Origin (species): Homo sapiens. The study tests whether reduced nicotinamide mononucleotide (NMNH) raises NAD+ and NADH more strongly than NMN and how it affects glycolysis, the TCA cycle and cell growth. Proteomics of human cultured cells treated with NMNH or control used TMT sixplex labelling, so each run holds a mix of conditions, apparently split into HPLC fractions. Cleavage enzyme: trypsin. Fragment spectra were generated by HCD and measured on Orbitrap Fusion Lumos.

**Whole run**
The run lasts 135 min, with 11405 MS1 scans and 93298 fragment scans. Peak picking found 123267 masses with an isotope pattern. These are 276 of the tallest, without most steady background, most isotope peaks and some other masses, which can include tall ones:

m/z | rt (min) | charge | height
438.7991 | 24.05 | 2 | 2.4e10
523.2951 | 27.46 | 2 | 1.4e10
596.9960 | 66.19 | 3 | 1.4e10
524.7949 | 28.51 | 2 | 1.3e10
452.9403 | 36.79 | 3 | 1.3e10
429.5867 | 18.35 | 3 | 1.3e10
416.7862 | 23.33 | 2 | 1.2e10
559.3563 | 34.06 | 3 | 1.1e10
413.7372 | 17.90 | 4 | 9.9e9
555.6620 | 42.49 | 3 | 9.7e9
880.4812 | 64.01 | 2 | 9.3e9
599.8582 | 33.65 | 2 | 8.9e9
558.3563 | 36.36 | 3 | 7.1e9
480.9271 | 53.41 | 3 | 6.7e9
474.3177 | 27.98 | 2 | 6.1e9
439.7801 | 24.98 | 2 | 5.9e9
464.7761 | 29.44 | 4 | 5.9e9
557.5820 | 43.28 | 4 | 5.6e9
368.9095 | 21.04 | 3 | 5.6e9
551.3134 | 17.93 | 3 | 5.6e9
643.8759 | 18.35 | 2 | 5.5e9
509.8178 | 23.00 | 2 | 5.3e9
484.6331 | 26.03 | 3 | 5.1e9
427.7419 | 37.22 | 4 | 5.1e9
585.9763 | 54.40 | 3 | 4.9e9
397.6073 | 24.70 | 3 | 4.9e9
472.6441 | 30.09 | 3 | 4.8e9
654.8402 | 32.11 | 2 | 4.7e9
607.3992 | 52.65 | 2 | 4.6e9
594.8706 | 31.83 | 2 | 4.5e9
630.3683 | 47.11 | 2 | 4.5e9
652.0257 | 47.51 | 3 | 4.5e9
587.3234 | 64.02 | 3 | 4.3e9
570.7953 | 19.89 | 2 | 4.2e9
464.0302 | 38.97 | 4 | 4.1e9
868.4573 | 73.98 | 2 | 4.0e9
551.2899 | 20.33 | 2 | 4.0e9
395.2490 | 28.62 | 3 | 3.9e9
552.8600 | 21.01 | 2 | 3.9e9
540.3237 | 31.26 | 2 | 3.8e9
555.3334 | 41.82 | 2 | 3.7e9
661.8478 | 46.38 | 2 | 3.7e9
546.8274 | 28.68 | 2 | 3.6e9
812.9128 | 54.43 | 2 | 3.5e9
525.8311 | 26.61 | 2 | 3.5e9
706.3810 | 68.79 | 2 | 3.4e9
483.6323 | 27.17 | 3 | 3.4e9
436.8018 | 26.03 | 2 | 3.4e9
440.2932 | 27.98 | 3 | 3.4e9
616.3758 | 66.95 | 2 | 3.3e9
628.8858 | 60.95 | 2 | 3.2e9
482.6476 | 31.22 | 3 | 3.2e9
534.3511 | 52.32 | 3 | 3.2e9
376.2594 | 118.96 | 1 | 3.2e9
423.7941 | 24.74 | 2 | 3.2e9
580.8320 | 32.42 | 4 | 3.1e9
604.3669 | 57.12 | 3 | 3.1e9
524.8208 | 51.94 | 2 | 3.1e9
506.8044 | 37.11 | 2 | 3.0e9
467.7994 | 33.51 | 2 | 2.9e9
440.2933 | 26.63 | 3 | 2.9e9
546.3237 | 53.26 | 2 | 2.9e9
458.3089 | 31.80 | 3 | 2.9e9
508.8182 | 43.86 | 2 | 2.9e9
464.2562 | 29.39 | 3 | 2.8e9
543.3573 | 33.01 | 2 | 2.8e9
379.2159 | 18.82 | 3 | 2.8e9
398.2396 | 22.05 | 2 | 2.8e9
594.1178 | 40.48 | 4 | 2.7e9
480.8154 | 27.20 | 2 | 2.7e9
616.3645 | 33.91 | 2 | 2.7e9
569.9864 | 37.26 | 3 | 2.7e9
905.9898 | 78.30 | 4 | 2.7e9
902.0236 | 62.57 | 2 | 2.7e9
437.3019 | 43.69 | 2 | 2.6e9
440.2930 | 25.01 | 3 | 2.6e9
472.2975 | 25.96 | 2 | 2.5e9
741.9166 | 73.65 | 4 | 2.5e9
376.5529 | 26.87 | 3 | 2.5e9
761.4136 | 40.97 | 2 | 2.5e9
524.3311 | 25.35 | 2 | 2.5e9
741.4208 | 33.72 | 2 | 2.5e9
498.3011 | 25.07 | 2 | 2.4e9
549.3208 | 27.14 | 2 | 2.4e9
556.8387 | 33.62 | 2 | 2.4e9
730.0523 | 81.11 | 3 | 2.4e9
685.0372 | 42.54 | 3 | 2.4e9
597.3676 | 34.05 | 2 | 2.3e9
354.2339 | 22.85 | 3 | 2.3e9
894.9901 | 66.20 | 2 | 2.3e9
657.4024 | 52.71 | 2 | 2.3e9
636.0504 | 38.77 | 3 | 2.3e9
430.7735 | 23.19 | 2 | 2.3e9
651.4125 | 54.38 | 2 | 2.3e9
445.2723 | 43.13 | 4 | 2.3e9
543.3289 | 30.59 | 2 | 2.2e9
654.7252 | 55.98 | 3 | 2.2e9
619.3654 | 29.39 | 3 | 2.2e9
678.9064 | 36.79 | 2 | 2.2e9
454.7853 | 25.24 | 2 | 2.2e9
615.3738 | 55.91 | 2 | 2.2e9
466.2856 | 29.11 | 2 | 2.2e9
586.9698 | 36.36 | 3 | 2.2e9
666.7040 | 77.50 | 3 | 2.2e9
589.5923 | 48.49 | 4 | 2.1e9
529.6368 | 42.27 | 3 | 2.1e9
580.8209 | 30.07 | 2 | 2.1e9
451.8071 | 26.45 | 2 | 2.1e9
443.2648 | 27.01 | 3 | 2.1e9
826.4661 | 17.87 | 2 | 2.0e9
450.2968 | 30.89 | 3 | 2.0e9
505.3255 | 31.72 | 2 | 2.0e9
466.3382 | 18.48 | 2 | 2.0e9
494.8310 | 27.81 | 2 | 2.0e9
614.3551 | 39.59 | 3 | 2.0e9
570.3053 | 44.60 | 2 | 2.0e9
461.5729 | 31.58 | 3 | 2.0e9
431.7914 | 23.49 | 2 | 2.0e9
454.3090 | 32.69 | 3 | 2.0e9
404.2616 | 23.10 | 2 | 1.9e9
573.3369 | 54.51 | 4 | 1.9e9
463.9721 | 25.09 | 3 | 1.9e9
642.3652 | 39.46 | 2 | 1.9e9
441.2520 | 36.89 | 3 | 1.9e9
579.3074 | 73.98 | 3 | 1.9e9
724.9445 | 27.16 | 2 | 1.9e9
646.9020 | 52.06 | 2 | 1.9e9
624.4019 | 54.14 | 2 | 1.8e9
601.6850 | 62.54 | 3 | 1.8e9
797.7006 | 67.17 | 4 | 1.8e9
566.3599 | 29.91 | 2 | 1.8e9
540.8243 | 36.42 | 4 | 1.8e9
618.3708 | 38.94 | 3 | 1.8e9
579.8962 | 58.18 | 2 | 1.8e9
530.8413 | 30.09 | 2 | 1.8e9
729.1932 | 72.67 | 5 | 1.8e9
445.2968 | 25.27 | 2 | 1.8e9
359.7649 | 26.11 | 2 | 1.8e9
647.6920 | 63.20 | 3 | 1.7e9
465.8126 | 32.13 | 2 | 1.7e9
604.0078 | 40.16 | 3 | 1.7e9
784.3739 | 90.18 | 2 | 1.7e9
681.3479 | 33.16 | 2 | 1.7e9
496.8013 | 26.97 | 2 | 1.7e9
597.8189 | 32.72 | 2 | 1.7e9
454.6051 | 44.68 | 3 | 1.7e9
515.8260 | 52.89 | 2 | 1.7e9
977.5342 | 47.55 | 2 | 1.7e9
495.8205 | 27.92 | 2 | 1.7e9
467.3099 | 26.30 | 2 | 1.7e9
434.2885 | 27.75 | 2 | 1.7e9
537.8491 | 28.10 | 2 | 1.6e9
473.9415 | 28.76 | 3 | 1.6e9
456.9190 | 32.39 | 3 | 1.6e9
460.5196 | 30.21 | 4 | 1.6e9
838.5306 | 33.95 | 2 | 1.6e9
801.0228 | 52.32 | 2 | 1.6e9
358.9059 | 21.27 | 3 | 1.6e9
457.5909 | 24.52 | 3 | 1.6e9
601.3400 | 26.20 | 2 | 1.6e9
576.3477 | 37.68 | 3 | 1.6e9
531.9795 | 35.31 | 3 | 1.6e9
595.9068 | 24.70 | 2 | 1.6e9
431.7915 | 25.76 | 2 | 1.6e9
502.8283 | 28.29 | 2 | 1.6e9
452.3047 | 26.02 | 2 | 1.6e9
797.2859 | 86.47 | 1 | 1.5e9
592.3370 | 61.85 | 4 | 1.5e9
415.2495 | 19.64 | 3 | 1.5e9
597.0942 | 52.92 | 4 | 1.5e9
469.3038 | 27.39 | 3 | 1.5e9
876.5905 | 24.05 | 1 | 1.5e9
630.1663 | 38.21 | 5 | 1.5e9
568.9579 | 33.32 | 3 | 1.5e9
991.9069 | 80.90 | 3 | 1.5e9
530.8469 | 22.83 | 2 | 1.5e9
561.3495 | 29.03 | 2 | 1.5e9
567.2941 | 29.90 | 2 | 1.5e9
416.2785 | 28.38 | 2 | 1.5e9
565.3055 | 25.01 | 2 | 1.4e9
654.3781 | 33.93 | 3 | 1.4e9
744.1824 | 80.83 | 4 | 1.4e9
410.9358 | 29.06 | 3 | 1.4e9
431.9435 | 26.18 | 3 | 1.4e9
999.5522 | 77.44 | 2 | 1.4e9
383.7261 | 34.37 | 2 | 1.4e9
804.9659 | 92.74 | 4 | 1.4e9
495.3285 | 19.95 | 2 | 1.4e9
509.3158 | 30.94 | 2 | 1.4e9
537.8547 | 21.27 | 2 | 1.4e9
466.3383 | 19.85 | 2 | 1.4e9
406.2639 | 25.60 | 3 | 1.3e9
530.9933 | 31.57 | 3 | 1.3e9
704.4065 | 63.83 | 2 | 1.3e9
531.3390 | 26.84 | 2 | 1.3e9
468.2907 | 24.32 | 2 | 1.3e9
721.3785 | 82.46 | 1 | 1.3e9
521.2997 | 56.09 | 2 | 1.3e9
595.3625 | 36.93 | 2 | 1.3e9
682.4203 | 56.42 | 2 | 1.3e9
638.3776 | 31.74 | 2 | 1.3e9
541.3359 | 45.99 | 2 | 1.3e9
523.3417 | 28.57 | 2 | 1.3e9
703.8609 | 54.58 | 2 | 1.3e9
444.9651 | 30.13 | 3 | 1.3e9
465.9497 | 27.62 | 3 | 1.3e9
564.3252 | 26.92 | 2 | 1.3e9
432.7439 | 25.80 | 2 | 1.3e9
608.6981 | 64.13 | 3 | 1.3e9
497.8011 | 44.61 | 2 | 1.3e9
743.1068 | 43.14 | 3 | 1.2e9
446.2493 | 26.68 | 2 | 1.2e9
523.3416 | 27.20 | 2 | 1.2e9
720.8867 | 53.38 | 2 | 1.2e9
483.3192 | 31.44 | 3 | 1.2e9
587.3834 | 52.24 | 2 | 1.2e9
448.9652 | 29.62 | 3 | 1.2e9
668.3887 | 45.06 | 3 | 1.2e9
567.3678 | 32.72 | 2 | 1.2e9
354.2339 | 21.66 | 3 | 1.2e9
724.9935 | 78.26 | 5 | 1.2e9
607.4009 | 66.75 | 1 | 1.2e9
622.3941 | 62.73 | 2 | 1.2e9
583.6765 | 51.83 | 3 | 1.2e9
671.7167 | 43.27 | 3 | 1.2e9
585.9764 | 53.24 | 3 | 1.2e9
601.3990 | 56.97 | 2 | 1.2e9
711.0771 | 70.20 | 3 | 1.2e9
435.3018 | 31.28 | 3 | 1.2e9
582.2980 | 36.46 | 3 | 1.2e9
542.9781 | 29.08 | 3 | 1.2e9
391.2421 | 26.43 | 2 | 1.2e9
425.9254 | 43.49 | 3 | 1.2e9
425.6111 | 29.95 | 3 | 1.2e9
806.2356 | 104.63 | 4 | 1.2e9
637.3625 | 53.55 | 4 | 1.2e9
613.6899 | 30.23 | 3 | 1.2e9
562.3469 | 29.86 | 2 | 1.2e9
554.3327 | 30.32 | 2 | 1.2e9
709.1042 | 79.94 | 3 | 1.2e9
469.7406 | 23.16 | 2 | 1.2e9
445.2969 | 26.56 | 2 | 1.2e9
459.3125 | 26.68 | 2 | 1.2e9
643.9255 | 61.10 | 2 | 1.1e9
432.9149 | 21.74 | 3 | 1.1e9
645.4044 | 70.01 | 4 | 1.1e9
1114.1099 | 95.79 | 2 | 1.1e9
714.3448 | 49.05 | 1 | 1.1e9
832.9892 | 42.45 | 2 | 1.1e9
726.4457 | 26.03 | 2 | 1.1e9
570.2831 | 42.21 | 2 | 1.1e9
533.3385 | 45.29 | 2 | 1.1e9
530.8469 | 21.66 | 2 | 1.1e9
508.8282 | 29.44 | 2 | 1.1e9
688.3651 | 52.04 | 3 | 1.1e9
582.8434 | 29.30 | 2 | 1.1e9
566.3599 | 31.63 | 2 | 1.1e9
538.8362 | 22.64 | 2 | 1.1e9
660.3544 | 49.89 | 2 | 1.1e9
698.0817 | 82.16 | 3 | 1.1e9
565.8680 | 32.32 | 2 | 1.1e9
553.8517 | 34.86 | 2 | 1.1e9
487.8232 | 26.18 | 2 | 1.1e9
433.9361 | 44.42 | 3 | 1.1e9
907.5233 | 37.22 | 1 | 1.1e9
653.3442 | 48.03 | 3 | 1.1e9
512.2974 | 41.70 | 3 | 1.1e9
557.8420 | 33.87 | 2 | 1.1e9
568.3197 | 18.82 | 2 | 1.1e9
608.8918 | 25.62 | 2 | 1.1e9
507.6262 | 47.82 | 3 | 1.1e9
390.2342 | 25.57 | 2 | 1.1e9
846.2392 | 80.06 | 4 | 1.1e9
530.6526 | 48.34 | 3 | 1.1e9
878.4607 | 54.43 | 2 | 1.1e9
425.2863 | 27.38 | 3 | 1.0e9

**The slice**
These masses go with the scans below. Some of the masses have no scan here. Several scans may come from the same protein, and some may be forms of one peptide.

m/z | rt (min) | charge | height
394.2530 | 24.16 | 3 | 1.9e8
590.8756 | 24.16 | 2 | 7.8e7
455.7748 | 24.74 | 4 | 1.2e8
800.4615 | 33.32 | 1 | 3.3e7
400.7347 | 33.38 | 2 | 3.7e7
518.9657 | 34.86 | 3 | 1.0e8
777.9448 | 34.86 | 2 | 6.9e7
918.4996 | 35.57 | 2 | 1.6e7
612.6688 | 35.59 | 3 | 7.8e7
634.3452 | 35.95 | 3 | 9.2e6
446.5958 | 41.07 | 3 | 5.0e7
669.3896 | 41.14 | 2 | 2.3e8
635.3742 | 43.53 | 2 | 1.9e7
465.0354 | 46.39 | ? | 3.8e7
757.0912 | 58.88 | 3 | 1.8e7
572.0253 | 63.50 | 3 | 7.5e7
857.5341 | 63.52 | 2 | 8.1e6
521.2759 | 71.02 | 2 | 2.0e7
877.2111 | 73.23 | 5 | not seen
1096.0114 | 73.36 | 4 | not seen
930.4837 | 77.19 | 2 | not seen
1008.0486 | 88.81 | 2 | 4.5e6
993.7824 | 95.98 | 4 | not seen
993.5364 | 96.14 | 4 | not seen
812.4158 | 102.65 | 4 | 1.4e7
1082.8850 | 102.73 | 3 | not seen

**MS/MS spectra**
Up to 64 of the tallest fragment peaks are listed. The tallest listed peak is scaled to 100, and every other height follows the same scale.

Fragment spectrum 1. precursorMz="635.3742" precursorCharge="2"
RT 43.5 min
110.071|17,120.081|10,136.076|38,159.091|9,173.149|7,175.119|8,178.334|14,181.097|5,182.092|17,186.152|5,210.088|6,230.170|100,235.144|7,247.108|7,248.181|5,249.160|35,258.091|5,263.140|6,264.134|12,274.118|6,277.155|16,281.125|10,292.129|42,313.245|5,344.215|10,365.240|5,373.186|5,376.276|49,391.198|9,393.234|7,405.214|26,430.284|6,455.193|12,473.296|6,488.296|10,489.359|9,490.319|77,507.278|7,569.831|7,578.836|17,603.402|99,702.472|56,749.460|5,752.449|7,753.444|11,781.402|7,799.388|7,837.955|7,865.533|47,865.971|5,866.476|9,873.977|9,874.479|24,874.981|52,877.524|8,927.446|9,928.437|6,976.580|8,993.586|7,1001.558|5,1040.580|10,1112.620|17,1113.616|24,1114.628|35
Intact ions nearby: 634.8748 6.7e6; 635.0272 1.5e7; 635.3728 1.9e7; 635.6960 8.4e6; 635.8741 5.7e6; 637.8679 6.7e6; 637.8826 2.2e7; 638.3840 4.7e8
Fragment ions:
y1	376.276
y2	490.319
y3	603.402
y4	702.472
y5	865.533
y6	993.586
y7^2	578.836
b2	277.155
b3	405.214
y2-17	473.296
a2	249.160
int YV-28	235.144
int YV	263.140
int YQ-28	264.134
int YQ	292.129
int QYV	391.198
int YQY	455.193
imm Y	136.076
whole tag	230.170
Rank 1: IYQYVINK(+229.16) [near certain]
Protein: CTP synthase 1 (CTPS1, P17812)

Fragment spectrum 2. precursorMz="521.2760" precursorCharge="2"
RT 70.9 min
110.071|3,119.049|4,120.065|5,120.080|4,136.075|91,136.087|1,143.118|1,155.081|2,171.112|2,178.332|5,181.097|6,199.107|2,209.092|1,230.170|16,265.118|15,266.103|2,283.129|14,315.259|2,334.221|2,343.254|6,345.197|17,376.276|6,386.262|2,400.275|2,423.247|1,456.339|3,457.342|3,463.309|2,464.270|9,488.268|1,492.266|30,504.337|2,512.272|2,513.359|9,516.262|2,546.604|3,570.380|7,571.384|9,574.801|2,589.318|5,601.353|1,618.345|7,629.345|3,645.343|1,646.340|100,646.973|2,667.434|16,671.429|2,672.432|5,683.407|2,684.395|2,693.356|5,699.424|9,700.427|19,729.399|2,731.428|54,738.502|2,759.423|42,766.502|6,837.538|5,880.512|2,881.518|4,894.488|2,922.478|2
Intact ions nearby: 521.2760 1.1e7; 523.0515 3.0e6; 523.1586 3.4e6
Fragment ions:
y1	120.065
y2	283.129
b1	345.197
b2	492.266
b3	589.318
b4	646.340
b5	759.423
b6	922.478
y2-18	265.118
a2	464.270
a4	618.345
a5	731.428
a6	894.488
precursor-18^2	512.272
int GI-28	143.118
int PG	155.081
int GI	171.112
imm F	120.080
imm Y	136.075
whole tag	230.170
Rank 1: (+229.16)-DFPGIYT [near certain]
Protein: COP9 signalosome complex subunit 8 (COPS8, Q99627)

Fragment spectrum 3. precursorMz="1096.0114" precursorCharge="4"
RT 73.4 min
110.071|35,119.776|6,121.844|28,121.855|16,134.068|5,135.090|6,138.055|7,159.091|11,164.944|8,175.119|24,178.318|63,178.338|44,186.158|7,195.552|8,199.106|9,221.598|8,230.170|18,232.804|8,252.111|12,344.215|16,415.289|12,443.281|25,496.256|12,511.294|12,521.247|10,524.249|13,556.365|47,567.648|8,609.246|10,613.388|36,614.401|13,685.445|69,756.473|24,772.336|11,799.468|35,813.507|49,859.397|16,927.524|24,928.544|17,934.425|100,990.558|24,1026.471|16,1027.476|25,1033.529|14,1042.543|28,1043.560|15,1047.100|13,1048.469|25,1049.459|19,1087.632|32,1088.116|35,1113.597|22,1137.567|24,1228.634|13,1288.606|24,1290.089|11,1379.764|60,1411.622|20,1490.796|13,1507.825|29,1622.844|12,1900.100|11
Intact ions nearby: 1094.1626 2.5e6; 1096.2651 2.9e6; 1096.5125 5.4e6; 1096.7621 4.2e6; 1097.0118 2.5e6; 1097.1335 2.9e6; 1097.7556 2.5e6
Fragment ions:
y1	175.119
y5	521.247
y9	934.425
y10	1048.469
y13	1411.622
y19^2	1026.471
b1	344.215
b2	443.281
b3	556.365
b4	613.388
b5	799.468
b6	927.524
b7	1042.543
b8	1113.597
a2	415.289
int PTTSH	524.249
imm H	110.071
imm W	159.091
whole tag	230.170
Rank 1: (+229.16)-NVLGWQDANSTEFDPTTSHPVVVDMPEHNPGQMGGTMR [very likely]
Protein: CTP synthase 1 (CTPS1, P17812)

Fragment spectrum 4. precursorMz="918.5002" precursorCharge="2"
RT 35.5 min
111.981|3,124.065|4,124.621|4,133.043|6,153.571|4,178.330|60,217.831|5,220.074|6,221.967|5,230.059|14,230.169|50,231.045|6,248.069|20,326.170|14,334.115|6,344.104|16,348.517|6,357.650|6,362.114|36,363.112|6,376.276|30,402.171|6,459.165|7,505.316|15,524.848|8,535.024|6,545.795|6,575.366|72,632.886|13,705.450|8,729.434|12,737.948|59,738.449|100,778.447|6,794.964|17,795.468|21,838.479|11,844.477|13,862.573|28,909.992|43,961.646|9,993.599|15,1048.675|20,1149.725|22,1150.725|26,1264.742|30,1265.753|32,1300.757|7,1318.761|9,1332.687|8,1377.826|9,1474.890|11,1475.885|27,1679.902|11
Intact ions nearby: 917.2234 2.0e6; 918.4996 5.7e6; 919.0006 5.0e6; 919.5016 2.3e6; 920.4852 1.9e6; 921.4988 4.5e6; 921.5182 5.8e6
Fragment ions:
y1	376.276
y2	505.316
y3	862.573
y4	961.646
y5	1048.675
y6	1149.725
y6^2	575.366
y7	1264.742
y7^2	632.886
y8	1377.826
y9	1474.890
y9^2	737.948
y10^2	794.964
y11^2	838.479
b2	248.069
b3	362.114
b4	459.165
y9-17^2	729.434
b2-18	230.059
b3-18	344.104
a1	133.043
a2	220.074
a3	334.115
precursor-17^2	909.992
int PLD	326.170
whole tag	230.169
y9^2 13C	738.449
y10^2 13C	795.468
y6 13C	1150.725
y7 13C	1265.753
Rank 1: C(+57.02)SNPLDTSVK(+229.16)EK(+229.16) [near certain]
Protein: CTP synthase 1 (CTPS1, P17812)

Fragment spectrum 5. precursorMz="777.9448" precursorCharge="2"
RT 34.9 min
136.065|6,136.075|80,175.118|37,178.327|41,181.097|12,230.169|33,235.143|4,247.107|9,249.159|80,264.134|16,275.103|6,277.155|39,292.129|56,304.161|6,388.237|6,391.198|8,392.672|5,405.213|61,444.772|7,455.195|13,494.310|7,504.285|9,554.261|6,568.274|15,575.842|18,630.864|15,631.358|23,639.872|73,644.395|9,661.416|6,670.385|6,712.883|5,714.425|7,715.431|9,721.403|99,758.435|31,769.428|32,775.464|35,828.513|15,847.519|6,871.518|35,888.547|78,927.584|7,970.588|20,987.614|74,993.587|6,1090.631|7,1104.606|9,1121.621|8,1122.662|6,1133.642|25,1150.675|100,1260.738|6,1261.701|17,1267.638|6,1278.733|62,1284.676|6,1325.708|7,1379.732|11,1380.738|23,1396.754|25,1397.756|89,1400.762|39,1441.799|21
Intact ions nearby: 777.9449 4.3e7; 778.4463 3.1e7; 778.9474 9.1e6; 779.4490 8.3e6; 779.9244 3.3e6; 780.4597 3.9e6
Compared with scan 1, the neutral mass is about 285.14 Da heavier. The peaks in common include that scan's b2 and b3. Shifted by that mass: that scan's y1 to 661.416 (y3 here), y2 to 775.464 (y4 here), y3 to 888.547 (y5 here), y4 to 987.614 (y6 here), y5 to 1150.675 (y7 here).
Fragment ions:
y1	175.118
y2	304.161
y3	661.416
y4	775.464
y5	888.547
y5^2	444.772
y6	987.614
y6^2	494.310
y7	1150.675
y7^2	575.842
y8	1278.733
y8^2	639.872
y9	1441.799
y9^2	721.403
b2	277.155
b3	405.213
b4	568.274
y3-17	644.395
y4-17	758.435
y5-17	871.518
y6-17	970.588
y7-17	1133.642
y8-17	1261.701
y8-18^2	630.864
y8-17^2	631.358
y9-17^2	712.883
a2	249.159
precursor-17^2	769.428
int YQ-28	264.134
int YQ	292.129
int QYV	391.198
int YQY	455.195
int QYVI	504.285
int YQYV	554.261
imm Y	136.075
whole tag	230.169
Rank 1: IYQYVINK(+229.16)ER [near certain]
Protein: CTP synthase 1 (CTPS1, P17812)

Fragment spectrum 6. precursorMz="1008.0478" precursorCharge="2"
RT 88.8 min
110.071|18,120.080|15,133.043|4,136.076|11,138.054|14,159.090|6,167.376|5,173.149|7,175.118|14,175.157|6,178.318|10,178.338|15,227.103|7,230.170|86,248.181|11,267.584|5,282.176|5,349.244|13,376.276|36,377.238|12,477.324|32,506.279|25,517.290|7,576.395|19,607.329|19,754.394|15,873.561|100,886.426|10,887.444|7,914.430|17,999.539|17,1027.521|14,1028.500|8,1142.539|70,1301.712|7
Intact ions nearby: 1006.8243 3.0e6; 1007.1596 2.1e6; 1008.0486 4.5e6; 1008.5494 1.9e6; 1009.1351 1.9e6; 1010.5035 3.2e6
Fragment ions:
y1	376.276
y2	477.324
y3	576.395
y6	873.561
b1	377.238
b2	506.279
b3	607.329
b4	754.394
b5	914.430
b6	1027.521
b7	1142.539
a1	349.244
precursor-17^2	999.539
imm F	120.080
imm C(cam)	133.043
whole tag	230.170
Rank 1: (+229.16)-FETFC(+57.02)LDPSLVTK(+229.16) [near certain]
Protein: Signal recognition particle subunit SRP68 (SRP68, Q9UHB9)

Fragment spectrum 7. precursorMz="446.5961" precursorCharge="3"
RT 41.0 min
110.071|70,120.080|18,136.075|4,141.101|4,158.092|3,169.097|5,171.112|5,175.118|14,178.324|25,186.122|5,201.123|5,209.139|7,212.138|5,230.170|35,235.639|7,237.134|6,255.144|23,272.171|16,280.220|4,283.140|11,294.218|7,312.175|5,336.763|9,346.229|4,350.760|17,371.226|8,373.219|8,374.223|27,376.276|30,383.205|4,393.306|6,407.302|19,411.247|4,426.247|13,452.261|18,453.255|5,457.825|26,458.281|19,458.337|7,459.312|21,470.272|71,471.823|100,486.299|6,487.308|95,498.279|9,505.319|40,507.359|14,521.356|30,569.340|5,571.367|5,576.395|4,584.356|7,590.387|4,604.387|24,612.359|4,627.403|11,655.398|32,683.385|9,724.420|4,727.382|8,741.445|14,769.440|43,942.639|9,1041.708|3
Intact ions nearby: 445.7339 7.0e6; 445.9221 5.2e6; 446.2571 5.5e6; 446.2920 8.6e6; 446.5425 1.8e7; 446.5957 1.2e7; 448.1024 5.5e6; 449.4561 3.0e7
Fragment ions:
y1	175.118
y2	272.171
y3	373.219
y4	470.272
y4^2	235.639
y5	569.340
y6	683.385
b2	374.223
b3	487.308
b4	584.356
b5	655.398
b6	769.440
y1-17	158.092
y2-17	255.144
y4-18	452.261
a2	346.229
a3	459.312
a5	627.403
a6	741.445
int PAN	283.140
whole tag	230.170
Rank 1: (+229.16)-GSLPANVPTPR [near certain]
Protein: Cleavage stimulation factor subunit 2 (CSTF2, P33240)

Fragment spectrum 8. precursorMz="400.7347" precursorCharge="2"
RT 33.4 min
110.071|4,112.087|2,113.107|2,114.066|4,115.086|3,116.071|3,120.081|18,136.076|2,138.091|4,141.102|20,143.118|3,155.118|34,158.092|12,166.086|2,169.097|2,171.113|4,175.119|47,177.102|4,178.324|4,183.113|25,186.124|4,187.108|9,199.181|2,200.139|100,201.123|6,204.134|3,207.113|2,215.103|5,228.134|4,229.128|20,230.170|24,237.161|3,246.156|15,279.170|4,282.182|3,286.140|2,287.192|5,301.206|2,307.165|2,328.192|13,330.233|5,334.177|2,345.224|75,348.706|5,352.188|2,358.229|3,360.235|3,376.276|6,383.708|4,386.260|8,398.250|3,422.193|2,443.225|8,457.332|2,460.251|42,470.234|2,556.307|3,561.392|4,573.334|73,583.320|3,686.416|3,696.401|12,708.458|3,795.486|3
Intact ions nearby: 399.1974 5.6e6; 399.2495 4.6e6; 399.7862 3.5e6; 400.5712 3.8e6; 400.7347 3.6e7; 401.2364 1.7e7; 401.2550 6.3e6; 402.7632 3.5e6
Fragment ions:
y1	175.119
y2	246.156
y3	345.224
y4	460.251
y5	573.334
y6	686.416
b2	228.134
y1-17	158.092
y2-17	229.128
y4-17	443.225
y5-17	556.307
a2	200.139
int VA-28	143.118
int VA	171.113
int DV-28	187.108
int DV	215.103
int DVA	286.140
imm R-17	112.087
Rank 1: NILDVAR [very likely]; else NLLDVAR [long shot]
These differ only by I and L, which have the same mass.
Protein: Porphobilinogen deaminase (HMBS, P08397) (or a close relative)

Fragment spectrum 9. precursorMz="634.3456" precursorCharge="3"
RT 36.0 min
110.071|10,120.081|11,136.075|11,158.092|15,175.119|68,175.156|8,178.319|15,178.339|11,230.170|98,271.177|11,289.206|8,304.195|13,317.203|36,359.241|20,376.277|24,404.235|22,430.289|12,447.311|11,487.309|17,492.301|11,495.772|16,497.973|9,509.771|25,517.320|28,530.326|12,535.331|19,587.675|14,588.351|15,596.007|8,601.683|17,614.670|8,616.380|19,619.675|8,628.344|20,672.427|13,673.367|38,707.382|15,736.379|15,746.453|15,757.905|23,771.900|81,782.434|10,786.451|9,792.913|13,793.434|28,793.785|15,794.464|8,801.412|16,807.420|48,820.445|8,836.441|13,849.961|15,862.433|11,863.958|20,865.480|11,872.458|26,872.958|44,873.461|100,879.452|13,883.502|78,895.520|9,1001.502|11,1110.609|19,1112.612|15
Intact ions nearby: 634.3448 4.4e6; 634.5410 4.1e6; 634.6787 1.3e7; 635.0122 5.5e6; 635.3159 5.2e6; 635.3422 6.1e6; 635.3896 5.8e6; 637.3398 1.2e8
Fragment ions:
y1	175.119
y3	359.241
y7	673.367
y8	786.451
y9	883.502
y14^2	736.379
y15^2	792.913
b1	317.203
b2	430.289
b3	487.309
b4	588.351
b6	862.433
b7^2	509.771
b12^2	707.382
b13^2	771.900
b14^2	807.420
b15^2	863.958
y1-17	158.092
y2-17	271.177
y9-18	865.480
b7-17	1001.502
a1	289.206
precursor-18^3	628.344
whole tag	230.170
Rank 1: (+229.16)-SIGTC(+57.02)NRPLGAGEALR [near certain]
Protein: Spermatid perinuclear RNA-binding protein (STRBP, Q96SI9)

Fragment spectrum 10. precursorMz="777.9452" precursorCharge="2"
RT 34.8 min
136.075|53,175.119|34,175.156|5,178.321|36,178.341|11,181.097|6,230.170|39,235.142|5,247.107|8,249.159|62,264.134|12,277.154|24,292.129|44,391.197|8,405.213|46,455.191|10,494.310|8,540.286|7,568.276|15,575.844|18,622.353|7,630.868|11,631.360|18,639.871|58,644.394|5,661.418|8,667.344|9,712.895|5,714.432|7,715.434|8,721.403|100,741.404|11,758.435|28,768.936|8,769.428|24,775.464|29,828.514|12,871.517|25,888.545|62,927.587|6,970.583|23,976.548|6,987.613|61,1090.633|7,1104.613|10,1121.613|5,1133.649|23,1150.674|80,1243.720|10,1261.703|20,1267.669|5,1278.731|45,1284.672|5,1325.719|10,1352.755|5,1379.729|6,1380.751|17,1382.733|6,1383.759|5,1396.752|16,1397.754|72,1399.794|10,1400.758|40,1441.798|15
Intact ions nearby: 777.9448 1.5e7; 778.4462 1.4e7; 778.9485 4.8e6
Same precursor as scan 5 and at about the same time. The peaks in common include that scan's y6, y6^2, y7, y7^2, y8, y8^2, y9 and y9^2.
Fragment ions:
y1	175.119
y3	661.418
y4	775.464
y5	888.545
y6	987.613
y6^2	494.310
y7	1150.674
y7^2	575.844
y8	1278.731
y8^2	639.871
y9	1441.798
y9^2	721.403
b2	277.154
b3	405.213
b4	568.276
b5	667.344
y3-17	644.394
y4-17	758.435
y5-17	871.517
y6-17	970.583
y7-17	1133.649
y8-17	1261.703
y8-18^2	630.868
y8-17^2	631.360
y9-17^2	712.895
a2	249.159
precursor-18^2	768.936
precursor-17^2	769.428
int YQ-28	264.134
int YQ	292.129
int QYV	391.197
int YQY	455.191
int INK(+229.16)E	714.432
imm Y	136.075
whole tag	230.170
Rank 1: IYQYVINK(+229.16)ER [near certain]
Protein: CTP synthase 1 (CTPS1, P17812)

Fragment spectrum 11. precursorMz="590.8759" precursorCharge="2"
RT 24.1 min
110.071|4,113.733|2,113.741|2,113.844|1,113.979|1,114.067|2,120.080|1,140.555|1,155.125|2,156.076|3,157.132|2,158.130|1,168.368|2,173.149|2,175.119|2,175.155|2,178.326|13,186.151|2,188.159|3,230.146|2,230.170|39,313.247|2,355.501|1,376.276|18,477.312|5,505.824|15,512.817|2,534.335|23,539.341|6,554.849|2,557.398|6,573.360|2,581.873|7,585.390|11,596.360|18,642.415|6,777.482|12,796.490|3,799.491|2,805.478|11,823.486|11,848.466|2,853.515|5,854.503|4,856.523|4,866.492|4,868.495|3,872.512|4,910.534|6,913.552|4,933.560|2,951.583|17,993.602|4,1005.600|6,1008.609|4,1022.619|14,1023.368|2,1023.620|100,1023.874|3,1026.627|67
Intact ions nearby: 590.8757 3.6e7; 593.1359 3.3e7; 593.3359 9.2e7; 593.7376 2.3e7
Fragment ions:
y1	376.276
y2	539.341
y3	596.360
y4^2	477.312
y5^2	505.824
y6^2	534.335
b4	585.390
b5	642.415
b6	805.478
a4	557.398
a6	777.482
precursor-18^2	581.873
whole tag	230.170
Rank 1: LGGK(+229.16)GYK(+229.16) [near certain]
Protein: Cathepsin D (CTSD, P07339)

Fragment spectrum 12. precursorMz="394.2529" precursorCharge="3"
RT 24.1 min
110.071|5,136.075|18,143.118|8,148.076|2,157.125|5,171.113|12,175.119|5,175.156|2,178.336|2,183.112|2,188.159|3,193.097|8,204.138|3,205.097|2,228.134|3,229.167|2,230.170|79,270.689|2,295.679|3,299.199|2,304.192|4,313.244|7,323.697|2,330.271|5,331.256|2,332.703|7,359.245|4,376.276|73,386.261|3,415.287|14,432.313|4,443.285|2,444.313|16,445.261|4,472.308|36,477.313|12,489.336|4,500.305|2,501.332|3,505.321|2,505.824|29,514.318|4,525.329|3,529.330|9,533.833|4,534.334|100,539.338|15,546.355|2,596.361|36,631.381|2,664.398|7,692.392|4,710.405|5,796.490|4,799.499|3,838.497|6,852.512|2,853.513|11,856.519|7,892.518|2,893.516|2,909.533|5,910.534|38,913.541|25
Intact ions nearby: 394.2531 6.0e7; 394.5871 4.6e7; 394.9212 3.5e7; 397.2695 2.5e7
Same neutral mass as scan 11, in a different charge state and at about the same time. Shared peaks include that scan's y1, y2, y3, y4^2, y5^2 and y6^2.
Fragment ions:
y1	376.276
y2	539.338
y3	596.361
y4^2	477.313
y5^2	505.824
y6^2	534.334
b2	171.113
b3	228.134
y1-17	359.245
a2	143.118
int GK(+229.16)	415.287
int GGK(+229.16)	472.308
int GGK(+229.16)G	529.330
imm Y	136.075
whole tag	230.170
Rank 1: LGGK(+229.16)GYK(+229.16) [near certain]
Protein: Cathepsin D (CTSD, P07339)

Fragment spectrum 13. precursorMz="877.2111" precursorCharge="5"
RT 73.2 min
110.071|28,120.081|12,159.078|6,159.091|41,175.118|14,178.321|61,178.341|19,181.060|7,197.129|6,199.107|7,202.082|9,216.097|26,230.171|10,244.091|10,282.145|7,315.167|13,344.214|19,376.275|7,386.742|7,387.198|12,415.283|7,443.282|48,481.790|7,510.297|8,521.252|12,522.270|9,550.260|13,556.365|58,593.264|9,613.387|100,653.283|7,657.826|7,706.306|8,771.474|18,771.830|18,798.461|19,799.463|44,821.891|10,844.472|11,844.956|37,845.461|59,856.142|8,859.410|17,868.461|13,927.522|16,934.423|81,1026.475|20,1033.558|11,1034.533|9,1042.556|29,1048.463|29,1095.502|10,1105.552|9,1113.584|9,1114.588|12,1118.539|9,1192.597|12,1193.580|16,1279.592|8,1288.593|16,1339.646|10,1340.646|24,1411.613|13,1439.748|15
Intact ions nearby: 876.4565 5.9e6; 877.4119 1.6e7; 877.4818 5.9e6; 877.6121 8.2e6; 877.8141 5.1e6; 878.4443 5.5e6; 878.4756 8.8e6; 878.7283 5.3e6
Fragment ions:
y1	175.118
y5	521.252
y9	934.423
y10	1048.463
y11^2	593.264
y13	1411.613
y13^2	706.306
y14^2	771.830
y19^2	1026.475
b1	344.214
b2	443.282
b3	556.365
b4	613.387
b5	799.463
b6	927.522
b7	1042.556
b8	1113.584
y24-17^2	1279.592
a2	415.283
a5	771.474
int PV	197.129
int PT	199.107
int NS	202.082
int GGT	216.097
int QD	244.091
imm H	110.071
imm F	120.081
imm W	159.091
whole tag	230.171
b8 13C	1114.588
Rank 1: (+229.16)-NVLGWQDANSTEFDPTTSHPVVVDMPEHNPGQMGGTMR at M+1 [very likely]
Protein: CTP synthase 1 (CTPS1, P17812)

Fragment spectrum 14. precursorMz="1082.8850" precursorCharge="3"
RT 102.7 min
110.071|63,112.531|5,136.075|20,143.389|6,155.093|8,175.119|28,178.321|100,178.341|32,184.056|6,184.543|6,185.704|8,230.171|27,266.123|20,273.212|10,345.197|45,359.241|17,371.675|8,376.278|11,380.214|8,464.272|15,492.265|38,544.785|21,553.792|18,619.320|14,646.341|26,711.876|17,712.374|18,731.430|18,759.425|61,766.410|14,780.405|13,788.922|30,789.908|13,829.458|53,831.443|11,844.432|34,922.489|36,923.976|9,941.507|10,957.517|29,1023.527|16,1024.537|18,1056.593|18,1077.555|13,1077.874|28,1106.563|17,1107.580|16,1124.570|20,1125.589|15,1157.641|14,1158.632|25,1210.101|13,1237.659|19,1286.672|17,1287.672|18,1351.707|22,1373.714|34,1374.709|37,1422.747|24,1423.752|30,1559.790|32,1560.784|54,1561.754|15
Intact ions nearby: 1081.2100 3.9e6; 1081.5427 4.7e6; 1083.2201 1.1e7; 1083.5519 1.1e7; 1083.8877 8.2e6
Against scan 2, this peptide measures about 2205.10 Da heavier. The peaks in common include scan 2's b1, b2, b4, b5 and b6.
Fragment ions:
y1	175.119
y3	359.241
y5	619.320
y7	829.458
y8	957.517
y9	1056.593
y10	1157.641
y11	1286.672
y12	1373.714
b1	345.197
b2	492.265
b4	646.341
b5	759.425
b6	922.489
b7	1023.527
b8	1124.570
b9	1237.659
b10	1351.707
b11	1422.747
b12	1559.790
b12^2	780.405
b13^2	844.432
b8-18	1106.563
a2	464.272
a5	731.430
int HQ	266.123
imm H	110.071
imm Y	136.075
whole tag	230.171
b7 13C	1024.537
y11 13C	1287.672
y12 13C	1374.709
b11 13C	1423.752
b12 13C	1560.784
Rank 1: (+229.16)-DFPGIYTTINAHQWSETVQPIMEALR [near certain]
Protein: COP9 signalosome complex subunit 8 (COPS8, Q99627)

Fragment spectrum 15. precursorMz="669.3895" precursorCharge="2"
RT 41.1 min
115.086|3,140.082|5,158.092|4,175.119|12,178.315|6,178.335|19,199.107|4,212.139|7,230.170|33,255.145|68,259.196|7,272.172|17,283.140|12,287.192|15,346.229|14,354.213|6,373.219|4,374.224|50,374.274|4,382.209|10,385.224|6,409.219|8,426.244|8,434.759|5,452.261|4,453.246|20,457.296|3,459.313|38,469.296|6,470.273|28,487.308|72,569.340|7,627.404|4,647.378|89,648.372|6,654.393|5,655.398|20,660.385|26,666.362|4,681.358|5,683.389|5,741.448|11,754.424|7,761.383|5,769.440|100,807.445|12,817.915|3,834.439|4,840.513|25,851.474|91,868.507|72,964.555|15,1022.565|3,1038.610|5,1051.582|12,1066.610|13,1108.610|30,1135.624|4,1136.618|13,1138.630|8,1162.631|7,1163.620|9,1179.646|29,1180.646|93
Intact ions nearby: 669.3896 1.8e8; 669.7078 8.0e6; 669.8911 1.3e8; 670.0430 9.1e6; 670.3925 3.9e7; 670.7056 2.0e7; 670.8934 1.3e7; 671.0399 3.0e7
The same neutral mass as scan 7, in a different charge state and at about the same time. Recurring here: that scan's b5, b6, y1, y2, y3, y4, y5 and y6.
Fragment ions:
y1	175.119
y2	272.172
y3	373.219
y4	470.273
y5	569.340
y6	683.389
y7	754.424
y8	851.474
y8^2	426.244
y9	964.555
y10	1051.582
b1	287.192
b2	374.224
b3	487.308
b5	655.398
b6	769.440
b7	868.507
b9	1066.610
y1-17	158.092
y2-17	255.145
y4-18	452.261
y4-17	453.246
y6-17	666.362
y8-17	834.439
b3-18	469.296
a1	259.196
a2	346.229
a3	459.313
a5	627.404
a6	741.448
a7	840.513
a9	1038.610
precursor-18^2	660.385
int PT	199.107
int PAN	283.140
int PANV	382.209
whole tag	230.170
Rank 1: (+229.16)-GSLPANVPTPR [near certain]
Protein: Cleavage stimulation factor subunit 2 (CSTF2, P33240)

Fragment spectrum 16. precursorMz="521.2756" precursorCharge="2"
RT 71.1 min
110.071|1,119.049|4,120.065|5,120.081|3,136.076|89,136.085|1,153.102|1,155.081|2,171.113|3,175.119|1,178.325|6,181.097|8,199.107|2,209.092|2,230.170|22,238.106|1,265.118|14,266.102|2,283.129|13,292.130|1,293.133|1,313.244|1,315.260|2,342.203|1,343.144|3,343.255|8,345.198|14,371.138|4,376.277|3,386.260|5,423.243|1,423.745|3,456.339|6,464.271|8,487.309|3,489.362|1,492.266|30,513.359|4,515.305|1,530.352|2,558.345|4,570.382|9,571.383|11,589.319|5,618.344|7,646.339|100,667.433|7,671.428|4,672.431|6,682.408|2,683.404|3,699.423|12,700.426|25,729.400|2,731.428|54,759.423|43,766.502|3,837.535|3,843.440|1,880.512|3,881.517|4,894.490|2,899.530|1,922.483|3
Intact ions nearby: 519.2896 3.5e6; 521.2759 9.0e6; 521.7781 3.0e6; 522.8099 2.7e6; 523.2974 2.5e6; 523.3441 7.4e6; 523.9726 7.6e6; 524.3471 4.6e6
The same precursor as scan 2 and at about the same time. Shared peaks include scan 2's b1, b2, b3, b4, b5, b6, y1 and y2.
Fragment ions:
y1	120.065
y2	283.129
b1	345.198
b2	492.266
b3	589.319
b4	646.339
b5	759.423
b6	922.483
y2-18	265.118
a2	464.271
a4	618.344
a5	731.428
a6	894.490
int PG	155.081
int GI	171.113
imm F	120.081
imm Y	136.076
whole tag	230.170
Rank 1: (+229.16)-DFPGIYT [near certain]
Protein: COP9 signalosome complex subunit 8 (COPS8, Q99627)

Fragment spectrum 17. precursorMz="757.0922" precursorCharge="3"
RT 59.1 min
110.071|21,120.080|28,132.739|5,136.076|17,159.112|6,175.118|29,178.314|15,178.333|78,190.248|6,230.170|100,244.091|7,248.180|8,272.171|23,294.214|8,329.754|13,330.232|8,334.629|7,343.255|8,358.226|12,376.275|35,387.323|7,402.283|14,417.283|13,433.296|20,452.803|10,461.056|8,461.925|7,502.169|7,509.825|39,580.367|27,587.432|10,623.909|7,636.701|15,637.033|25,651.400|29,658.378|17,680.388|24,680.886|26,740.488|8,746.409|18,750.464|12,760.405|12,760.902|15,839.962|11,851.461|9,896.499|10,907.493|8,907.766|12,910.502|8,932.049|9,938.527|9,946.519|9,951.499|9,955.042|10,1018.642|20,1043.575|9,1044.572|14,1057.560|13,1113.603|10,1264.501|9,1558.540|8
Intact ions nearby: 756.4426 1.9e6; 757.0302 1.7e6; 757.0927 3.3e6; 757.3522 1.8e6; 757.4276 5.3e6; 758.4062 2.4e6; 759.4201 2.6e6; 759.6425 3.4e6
Fragment ions:
y1	376.275
y2	433.296
y3	580.367
y4	651.400
y5	750.464
y6	910.502
b1	587.432
b1^2	294.214
b3^2	417.283
b4^2	452.803
b5	1018.642
b5^2	509.825
b8^2	680.388
b9^2	760.405
imm F	120.080
whole tag	230.170
b8^2 13C	680.886
b9^2 13C	760.902
Rank 1: (+229.16)-K(+229.16)VFANPEDC(+57.02)VAFGK(+229.16) [near certain]
Protein: Microsomal glutathione S-transferase 1 (MGST1, P10620)

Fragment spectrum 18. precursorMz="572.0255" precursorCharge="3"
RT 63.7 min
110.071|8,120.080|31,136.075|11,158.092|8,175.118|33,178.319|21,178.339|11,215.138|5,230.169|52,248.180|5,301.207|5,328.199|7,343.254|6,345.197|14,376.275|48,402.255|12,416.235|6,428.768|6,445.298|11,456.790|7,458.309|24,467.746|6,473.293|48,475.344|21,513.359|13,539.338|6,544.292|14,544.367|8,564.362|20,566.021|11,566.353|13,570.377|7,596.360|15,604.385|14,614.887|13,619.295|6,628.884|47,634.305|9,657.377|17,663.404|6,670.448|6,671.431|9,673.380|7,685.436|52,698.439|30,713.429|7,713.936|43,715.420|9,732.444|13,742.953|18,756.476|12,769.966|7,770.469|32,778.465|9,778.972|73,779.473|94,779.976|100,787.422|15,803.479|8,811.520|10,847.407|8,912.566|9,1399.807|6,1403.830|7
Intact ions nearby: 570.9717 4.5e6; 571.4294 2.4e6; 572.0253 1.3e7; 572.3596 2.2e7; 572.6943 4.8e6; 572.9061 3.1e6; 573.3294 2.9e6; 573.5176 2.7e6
Fragment ions:
y1	175.118
y4	458.309
b1	345.197
b2	416.235
b3	544.292
b4	657.377
b5	770.469
b6^2	564.362
b7^2	628.884
b9^2	713.936
y1-17	158.092
y3-17	328.199
precursor-18^3	566.021
precursor-17^3	566.353
whole tag	230.169
Rank 1: (+229.16)-DAQLIK(+229.16)ELGLR [near certain]
Protein: Persulfide dioxygenase ETHE1, mitochondrial (ETHE1, O95571)

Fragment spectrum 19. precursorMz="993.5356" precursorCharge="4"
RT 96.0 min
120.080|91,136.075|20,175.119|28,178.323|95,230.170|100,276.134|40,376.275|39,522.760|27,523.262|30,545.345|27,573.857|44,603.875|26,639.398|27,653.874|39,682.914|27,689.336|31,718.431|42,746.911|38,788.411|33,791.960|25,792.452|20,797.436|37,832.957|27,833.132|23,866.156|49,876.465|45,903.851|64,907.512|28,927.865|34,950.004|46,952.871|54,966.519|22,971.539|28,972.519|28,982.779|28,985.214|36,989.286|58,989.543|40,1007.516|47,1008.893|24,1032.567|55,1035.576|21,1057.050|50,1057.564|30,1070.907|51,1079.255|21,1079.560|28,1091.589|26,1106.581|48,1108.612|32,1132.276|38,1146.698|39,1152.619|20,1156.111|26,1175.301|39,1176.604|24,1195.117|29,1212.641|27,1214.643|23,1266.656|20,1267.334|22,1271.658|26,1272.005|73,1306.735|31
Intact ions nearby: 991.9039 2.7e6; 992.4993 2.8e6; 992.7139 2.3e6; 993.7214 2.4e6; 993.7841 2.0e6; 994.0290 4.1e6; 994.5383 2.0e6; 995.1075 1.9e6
Fragment ions:
y1	175.119
y18^2	1079.560
b6^2	603.875
b7^2	639.398
b8^2	682.914
b9^2	718.431
b10^2	791.960
b13^2	971.539
b14^2	1035.576
imm F	120.080
imm Y	136.075
whole tag	230.170
Rank 1: (+229.16)-TIYEK(+229.16)LASAFTEEQAVLYNQRVEEISPNIR at M+1 [toss-up]; else (+229.16)-TIYEK(+229.16)LASAFTEEQAVLYNQRVEEISPN(+0.98)IR [long shot]; else (+229.16)-TIYEK(+229.16)LASAFTEEQAVLYN(+0.98)QRVEEISPNIR [long shot]
The 1 Da shift has two readings: isotope or deamidation.
Protein: Signal recognition particle subunit SRP68 (SRP68, Q9UHB9), if the peptide is right

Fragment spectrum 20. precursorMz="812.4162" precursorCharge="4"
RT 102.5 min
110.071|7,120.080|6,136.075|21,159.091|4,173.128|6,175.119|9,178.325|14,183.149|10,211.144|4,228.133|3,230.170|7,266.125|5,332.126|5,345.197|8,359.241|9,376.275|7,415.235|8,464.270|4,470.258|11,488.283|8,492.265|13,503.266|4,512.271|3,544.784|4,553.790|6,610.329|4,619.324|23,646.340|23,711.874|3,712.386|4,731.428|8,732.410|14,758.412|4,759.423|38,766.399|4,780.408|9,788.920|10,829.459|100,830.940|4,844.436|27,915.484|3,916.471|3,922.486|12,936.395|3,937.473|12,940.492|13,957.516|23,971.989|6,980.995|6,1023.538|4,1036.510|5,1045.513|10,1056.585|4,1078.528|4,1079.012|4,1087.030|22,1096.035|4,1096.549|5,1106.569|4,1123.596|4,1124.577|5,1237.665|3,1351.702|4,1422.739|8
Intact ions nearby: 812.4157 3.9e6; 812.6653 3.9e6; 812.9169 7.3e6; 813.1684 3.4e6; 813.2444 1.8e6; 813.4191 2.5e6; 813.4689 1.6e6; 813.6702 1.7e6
Same neutral mass as scan 14, in a different charge state and at about the same time. Recurring here: that scan's b12^2, b13^2, y1, y3, y5, y7, y8 and y9.
Fragment ions:
y1	175.119
y3	359.241
y4	488.283
y5	619.324
y6	732.410
y7	829.459
y7^2	415.235
y8	957.516
y9	1056.585
b1	345.197
b2	492.265
b4	646.340
b5	759.423
b6	922.486
b7	1023.538
b8	1124.577
b9	1237.665
b10	1351.702
b11	1422.739
b12^2	780.408
b13^2	844.436
b14^2	937.473
b15^2	980.995
b16^2	1045.513
b17^2	1096.035
y8-17	940.492
y8-18^2	470.258
b8-18	1106.569
b15-18^2	971.989
b16-18^2	1036.510
b17-18^2	1087.030
a2	464.270
a5	731.428
int PI-28	183.149
int PI	211.144
int IN	228.133
int HQ	266.125
int MEA	332.126
imm H	110.071
imm F	120.080
imm Y	136.075
imm W	159.091
whole tag	230.170
Rank 1: (+229.16)-DFPGIYTTINAHQWSETVQPIMEALR [near certain]
Protein: COP9 signalosome complex subunit 8 (COPS8, Q99627)

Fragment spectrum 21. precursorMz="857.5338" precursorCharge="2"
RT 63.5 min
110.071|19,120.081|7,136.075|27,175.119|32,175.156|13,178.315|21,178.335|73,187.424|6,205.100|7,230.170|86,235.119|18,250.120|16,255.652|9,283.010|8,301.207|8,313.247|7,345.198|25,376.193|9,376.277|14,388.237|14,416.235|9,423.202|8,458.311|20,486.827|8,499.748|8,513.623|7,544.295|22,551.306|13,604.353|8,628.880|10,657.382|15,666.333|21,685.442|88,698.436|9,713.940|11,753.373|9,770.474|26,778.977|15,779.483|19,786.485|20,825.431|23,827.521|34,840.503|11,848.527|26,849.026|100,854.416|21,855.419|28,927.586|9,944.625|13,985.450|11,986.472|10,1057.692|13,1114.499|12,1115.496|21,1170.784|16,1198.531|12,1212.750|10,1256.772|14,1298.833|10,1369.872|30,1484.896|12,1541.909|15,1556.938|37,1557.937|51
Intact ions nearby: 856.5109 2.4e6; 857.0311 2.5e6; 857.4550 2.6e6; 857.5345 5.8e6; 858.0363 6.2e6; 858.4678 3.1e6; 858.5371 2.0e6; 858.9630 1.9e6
The same neutral mass as scan 18, in a different charge state and at about the same time. Shared peaks include scan 18's b2, b3, b4, b5, b7^2, b9^2, y1 and y4.
Fragment ions:
y1	175.119
y4	458.311
y6	944.625
y7	1057.692
y8	1170.784
y9	1298.833
y10^2	685.442
b1	345.198
b2	416.235
b3	544.295
b4	657.382
b5	770.474
b7	1256.772
b7^2	628.880
b8	1369.872
b9^2	713.940
y6-17	927.586
a2	388.237
precursor-18^2	848.527
precursor-17^2	849.026
whole tag	230.170
Rank 1: (+229.16)-DAQLIK(+229.16)ELGLR [near certain]
Protein: Persulfide dioxygenase ETHE1, mitochondrial (ETHE1, O95571)

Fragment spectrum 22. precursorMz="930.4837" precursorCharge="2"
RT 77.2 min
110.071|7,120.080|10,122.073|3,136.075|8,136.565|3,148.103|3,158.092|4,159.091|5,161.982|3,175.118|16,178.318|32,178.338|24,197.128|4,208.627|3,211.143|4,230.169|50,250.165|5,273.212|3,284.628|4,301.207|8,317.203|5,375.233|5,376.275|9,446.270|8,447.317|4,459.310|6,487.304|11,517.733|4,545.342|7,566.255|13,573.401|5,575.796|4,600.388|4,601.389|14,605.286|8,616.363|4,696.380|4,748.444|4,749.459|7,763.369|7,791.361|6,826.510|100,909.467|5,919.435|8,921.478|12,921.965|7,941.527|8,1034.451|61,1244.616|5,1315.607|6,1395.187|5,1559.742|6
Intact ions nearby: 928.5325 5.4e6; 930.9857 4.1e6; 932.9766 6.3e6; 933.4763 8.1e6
Fragment ions:
y1	175.118
y3	375.233
y4	446.270
y5	545.342
y6	616.363
y8	826.510
y9	941.527
y14	1559.742
b1	301.207
b4	605.286
b5	791.361
b6	919.435
b7	1034.451
b9	1244.616
b10	1315.607
y1-17	158.092
a1	273.212
a5	763.369
precursor-18^2	921.478
precursor-17^2	921.965
int PL	211.143
imm W	159.091
whole tag	230.169
Rank 1: (+229.16)-AGSC(+57.02)WQDPLAVALSR [near certain]
Protein: Mitogen-activated protein kinase kinase kinase 6 (MAP3K6, O95382)

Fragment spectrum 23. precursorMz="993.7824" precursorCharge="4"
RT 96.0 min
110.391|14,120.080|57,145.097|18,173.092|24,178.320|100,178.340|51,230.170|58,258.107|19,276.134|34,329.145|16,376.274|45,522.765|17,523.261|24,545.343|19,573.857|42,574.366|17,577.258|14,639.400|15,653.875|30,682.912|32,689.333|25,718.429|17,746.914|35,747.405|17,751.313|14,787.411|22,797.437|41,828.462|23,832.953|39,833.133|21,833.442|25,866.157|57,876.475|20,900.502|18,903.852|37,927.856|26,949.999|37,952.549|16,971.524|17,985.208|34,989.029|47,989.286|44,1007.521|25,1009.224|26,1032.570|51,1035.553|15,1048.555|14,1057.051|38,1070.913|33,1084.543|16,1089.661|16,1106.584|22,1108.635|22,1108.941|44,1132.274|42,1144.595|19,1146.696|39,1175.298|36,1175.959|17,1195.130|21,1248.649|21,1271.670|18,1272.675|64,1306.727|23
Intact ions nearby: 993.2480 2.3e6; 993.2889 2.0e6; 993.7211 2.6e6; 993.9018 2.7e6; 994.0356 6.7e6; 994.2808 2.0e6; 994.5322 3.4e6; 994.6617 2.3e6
Fragment ions:
y7	828.462
y19^2	1144.595
b7^2	639.400
b8^2	682.912
b9^2	718.429
b13^2	971.524
b14^2	1035.553
b23^3	1048.555
precursor-18^4	989.029
precursor-17^4	989.286
imm F	120.080
whole tag	230.170
Rank 1: (+229.16)-TIYEK(+229.16)LASAFTEEQAVLYN(+0.98)QRVEEISPNIR at M+1 [long shot]; else (+229.16)-TIYEK(+229.16)LASAFTEEQAVLYNQ(+0.98)RVEEISPNIR at M+1 [long shot]; else (+229.16)-TIYEK(+229.16)LASAFTEEQ(+0.98)AVLYNQRVEEISPNIR at M+1 [long shot]
Protein: Signal recognition particle subunit SRP68 (SRP68, Q9UHB9), if the peptide is right

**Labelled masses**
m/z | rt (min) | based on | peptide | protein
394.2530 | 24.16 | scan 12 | LGGK(+229.16)GYK(+229.16) | CTSD
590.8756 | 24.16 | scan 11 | LGGK(+229.16)GYK(+229.16) | CTSD
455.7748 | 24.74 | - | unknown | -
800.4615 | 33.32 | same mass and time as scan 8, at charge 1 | NILDVAR | HMBS (or a close relative)
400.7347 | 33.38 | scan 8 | NILDVAR | HMBS (or a close relative)
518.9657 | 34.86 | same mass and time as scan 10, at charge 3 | IYQYVINK(+229.16)ER | CTPS1
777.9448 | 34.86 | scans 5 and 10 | IYQYVINK(+229.16)ER | CTPS1
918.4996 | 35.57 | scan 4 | C(+57.02)SNPLDTSVK(+229.16)EK(+229.16) | CTPS1
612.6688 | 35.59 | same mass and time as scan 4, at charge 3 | C(+57.02)SNPLDTSVK(+229.16)EK(+229.16) | CTPS1
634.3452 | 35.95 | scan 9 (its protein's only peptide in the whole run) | (+229.16)-SIGTC(+57.02)NRPLGAGEALR | STRBP (rests on one peptide)
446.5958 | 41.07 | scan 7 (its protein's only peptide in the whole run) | (+229.16)-GSLPANVPTPR | CSTF2 (rests on one peptide)
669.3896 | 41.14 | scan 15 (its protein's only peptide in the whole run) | (+229.16)-GSLPANVPTPR | CSTF2 (rests on one peptide)
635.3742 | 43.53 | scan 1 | IYQYVINK(+229.16) | CTPS1
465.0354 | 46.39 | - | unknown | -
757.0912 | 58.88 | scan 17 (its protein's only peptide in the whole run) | (+229.16)-K(+229.16)VFANPEDC(+57.02)VAFGK(+229.16) | MGST1 (rests on one peptide)
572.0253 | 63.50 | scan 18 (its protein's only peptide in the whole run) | (+229.16)-DAQLIK(+229.16)ELGLR | ETHE1 (rests on one peptide)
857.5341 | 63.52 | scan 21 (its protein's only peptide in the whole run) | (+229.16)-DAQLIK(+229.16)ELGLR | ETHE1 (rests on one peptide)
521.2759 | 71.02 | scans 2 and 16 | (+229.16)-DFPGIYT | COPS8
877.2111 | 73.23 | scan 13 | (+229.16)-NVLGWQDANSTEFDPTTSHPVVVDMPEHNPGQMGGTMR at M+1 | CTPS1
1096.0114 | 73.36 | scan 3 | (+229.16)-NVLGWQDANSTEFDPTTSHPVVVDMPEHNPGQMGGTMR | CTPS1
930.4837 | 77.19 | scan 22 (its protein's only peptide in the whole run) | (+229.16)-AGSC(+57.02)WQDPLAVALSR | MAP3K6 (rests on one peptide)
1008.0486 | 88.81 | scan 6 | (+229.16)-FETFC(+57.02)LDPSLVTK(+229.16) | SRP68
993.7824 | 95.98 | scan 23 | (+229.16)-TIYEK(+229.16)LASAFTEEQAVLYN(+0.98)QRVEEISPNIR at M+1 (only a guess) | SRP68, if the peptide is right
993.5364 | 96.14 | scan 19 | (+229.16)-TIYEK(+229.16)LASAFTEEQAVLYNQRVEEISPNIR at M+1 (only a guess) | SRP68, if the peptide is right
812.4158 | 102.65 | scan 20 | (+229.16)-DFPGIYTTINAHQWSETVQPIMEALR | COPS8
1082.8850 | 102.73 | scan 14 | (+229.16)-DFPGIYTTINAHQWSETVQPIMEALR | COPS8

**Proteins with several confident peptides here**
- Scans 1, 3, 4, 5, 10 and 13: 4 peptides of CTP synthase 1 (CTPS1, P17812). These scans cover residues 93-102, 218-229 and 412-449 of its 591 residues.
- Scans 2, 14, 16 and 20: 2 peptides of COP9 signalosome complex subunit 8 (COPS8, Q99627). These scans cover residues 85-110 of its 209 residues.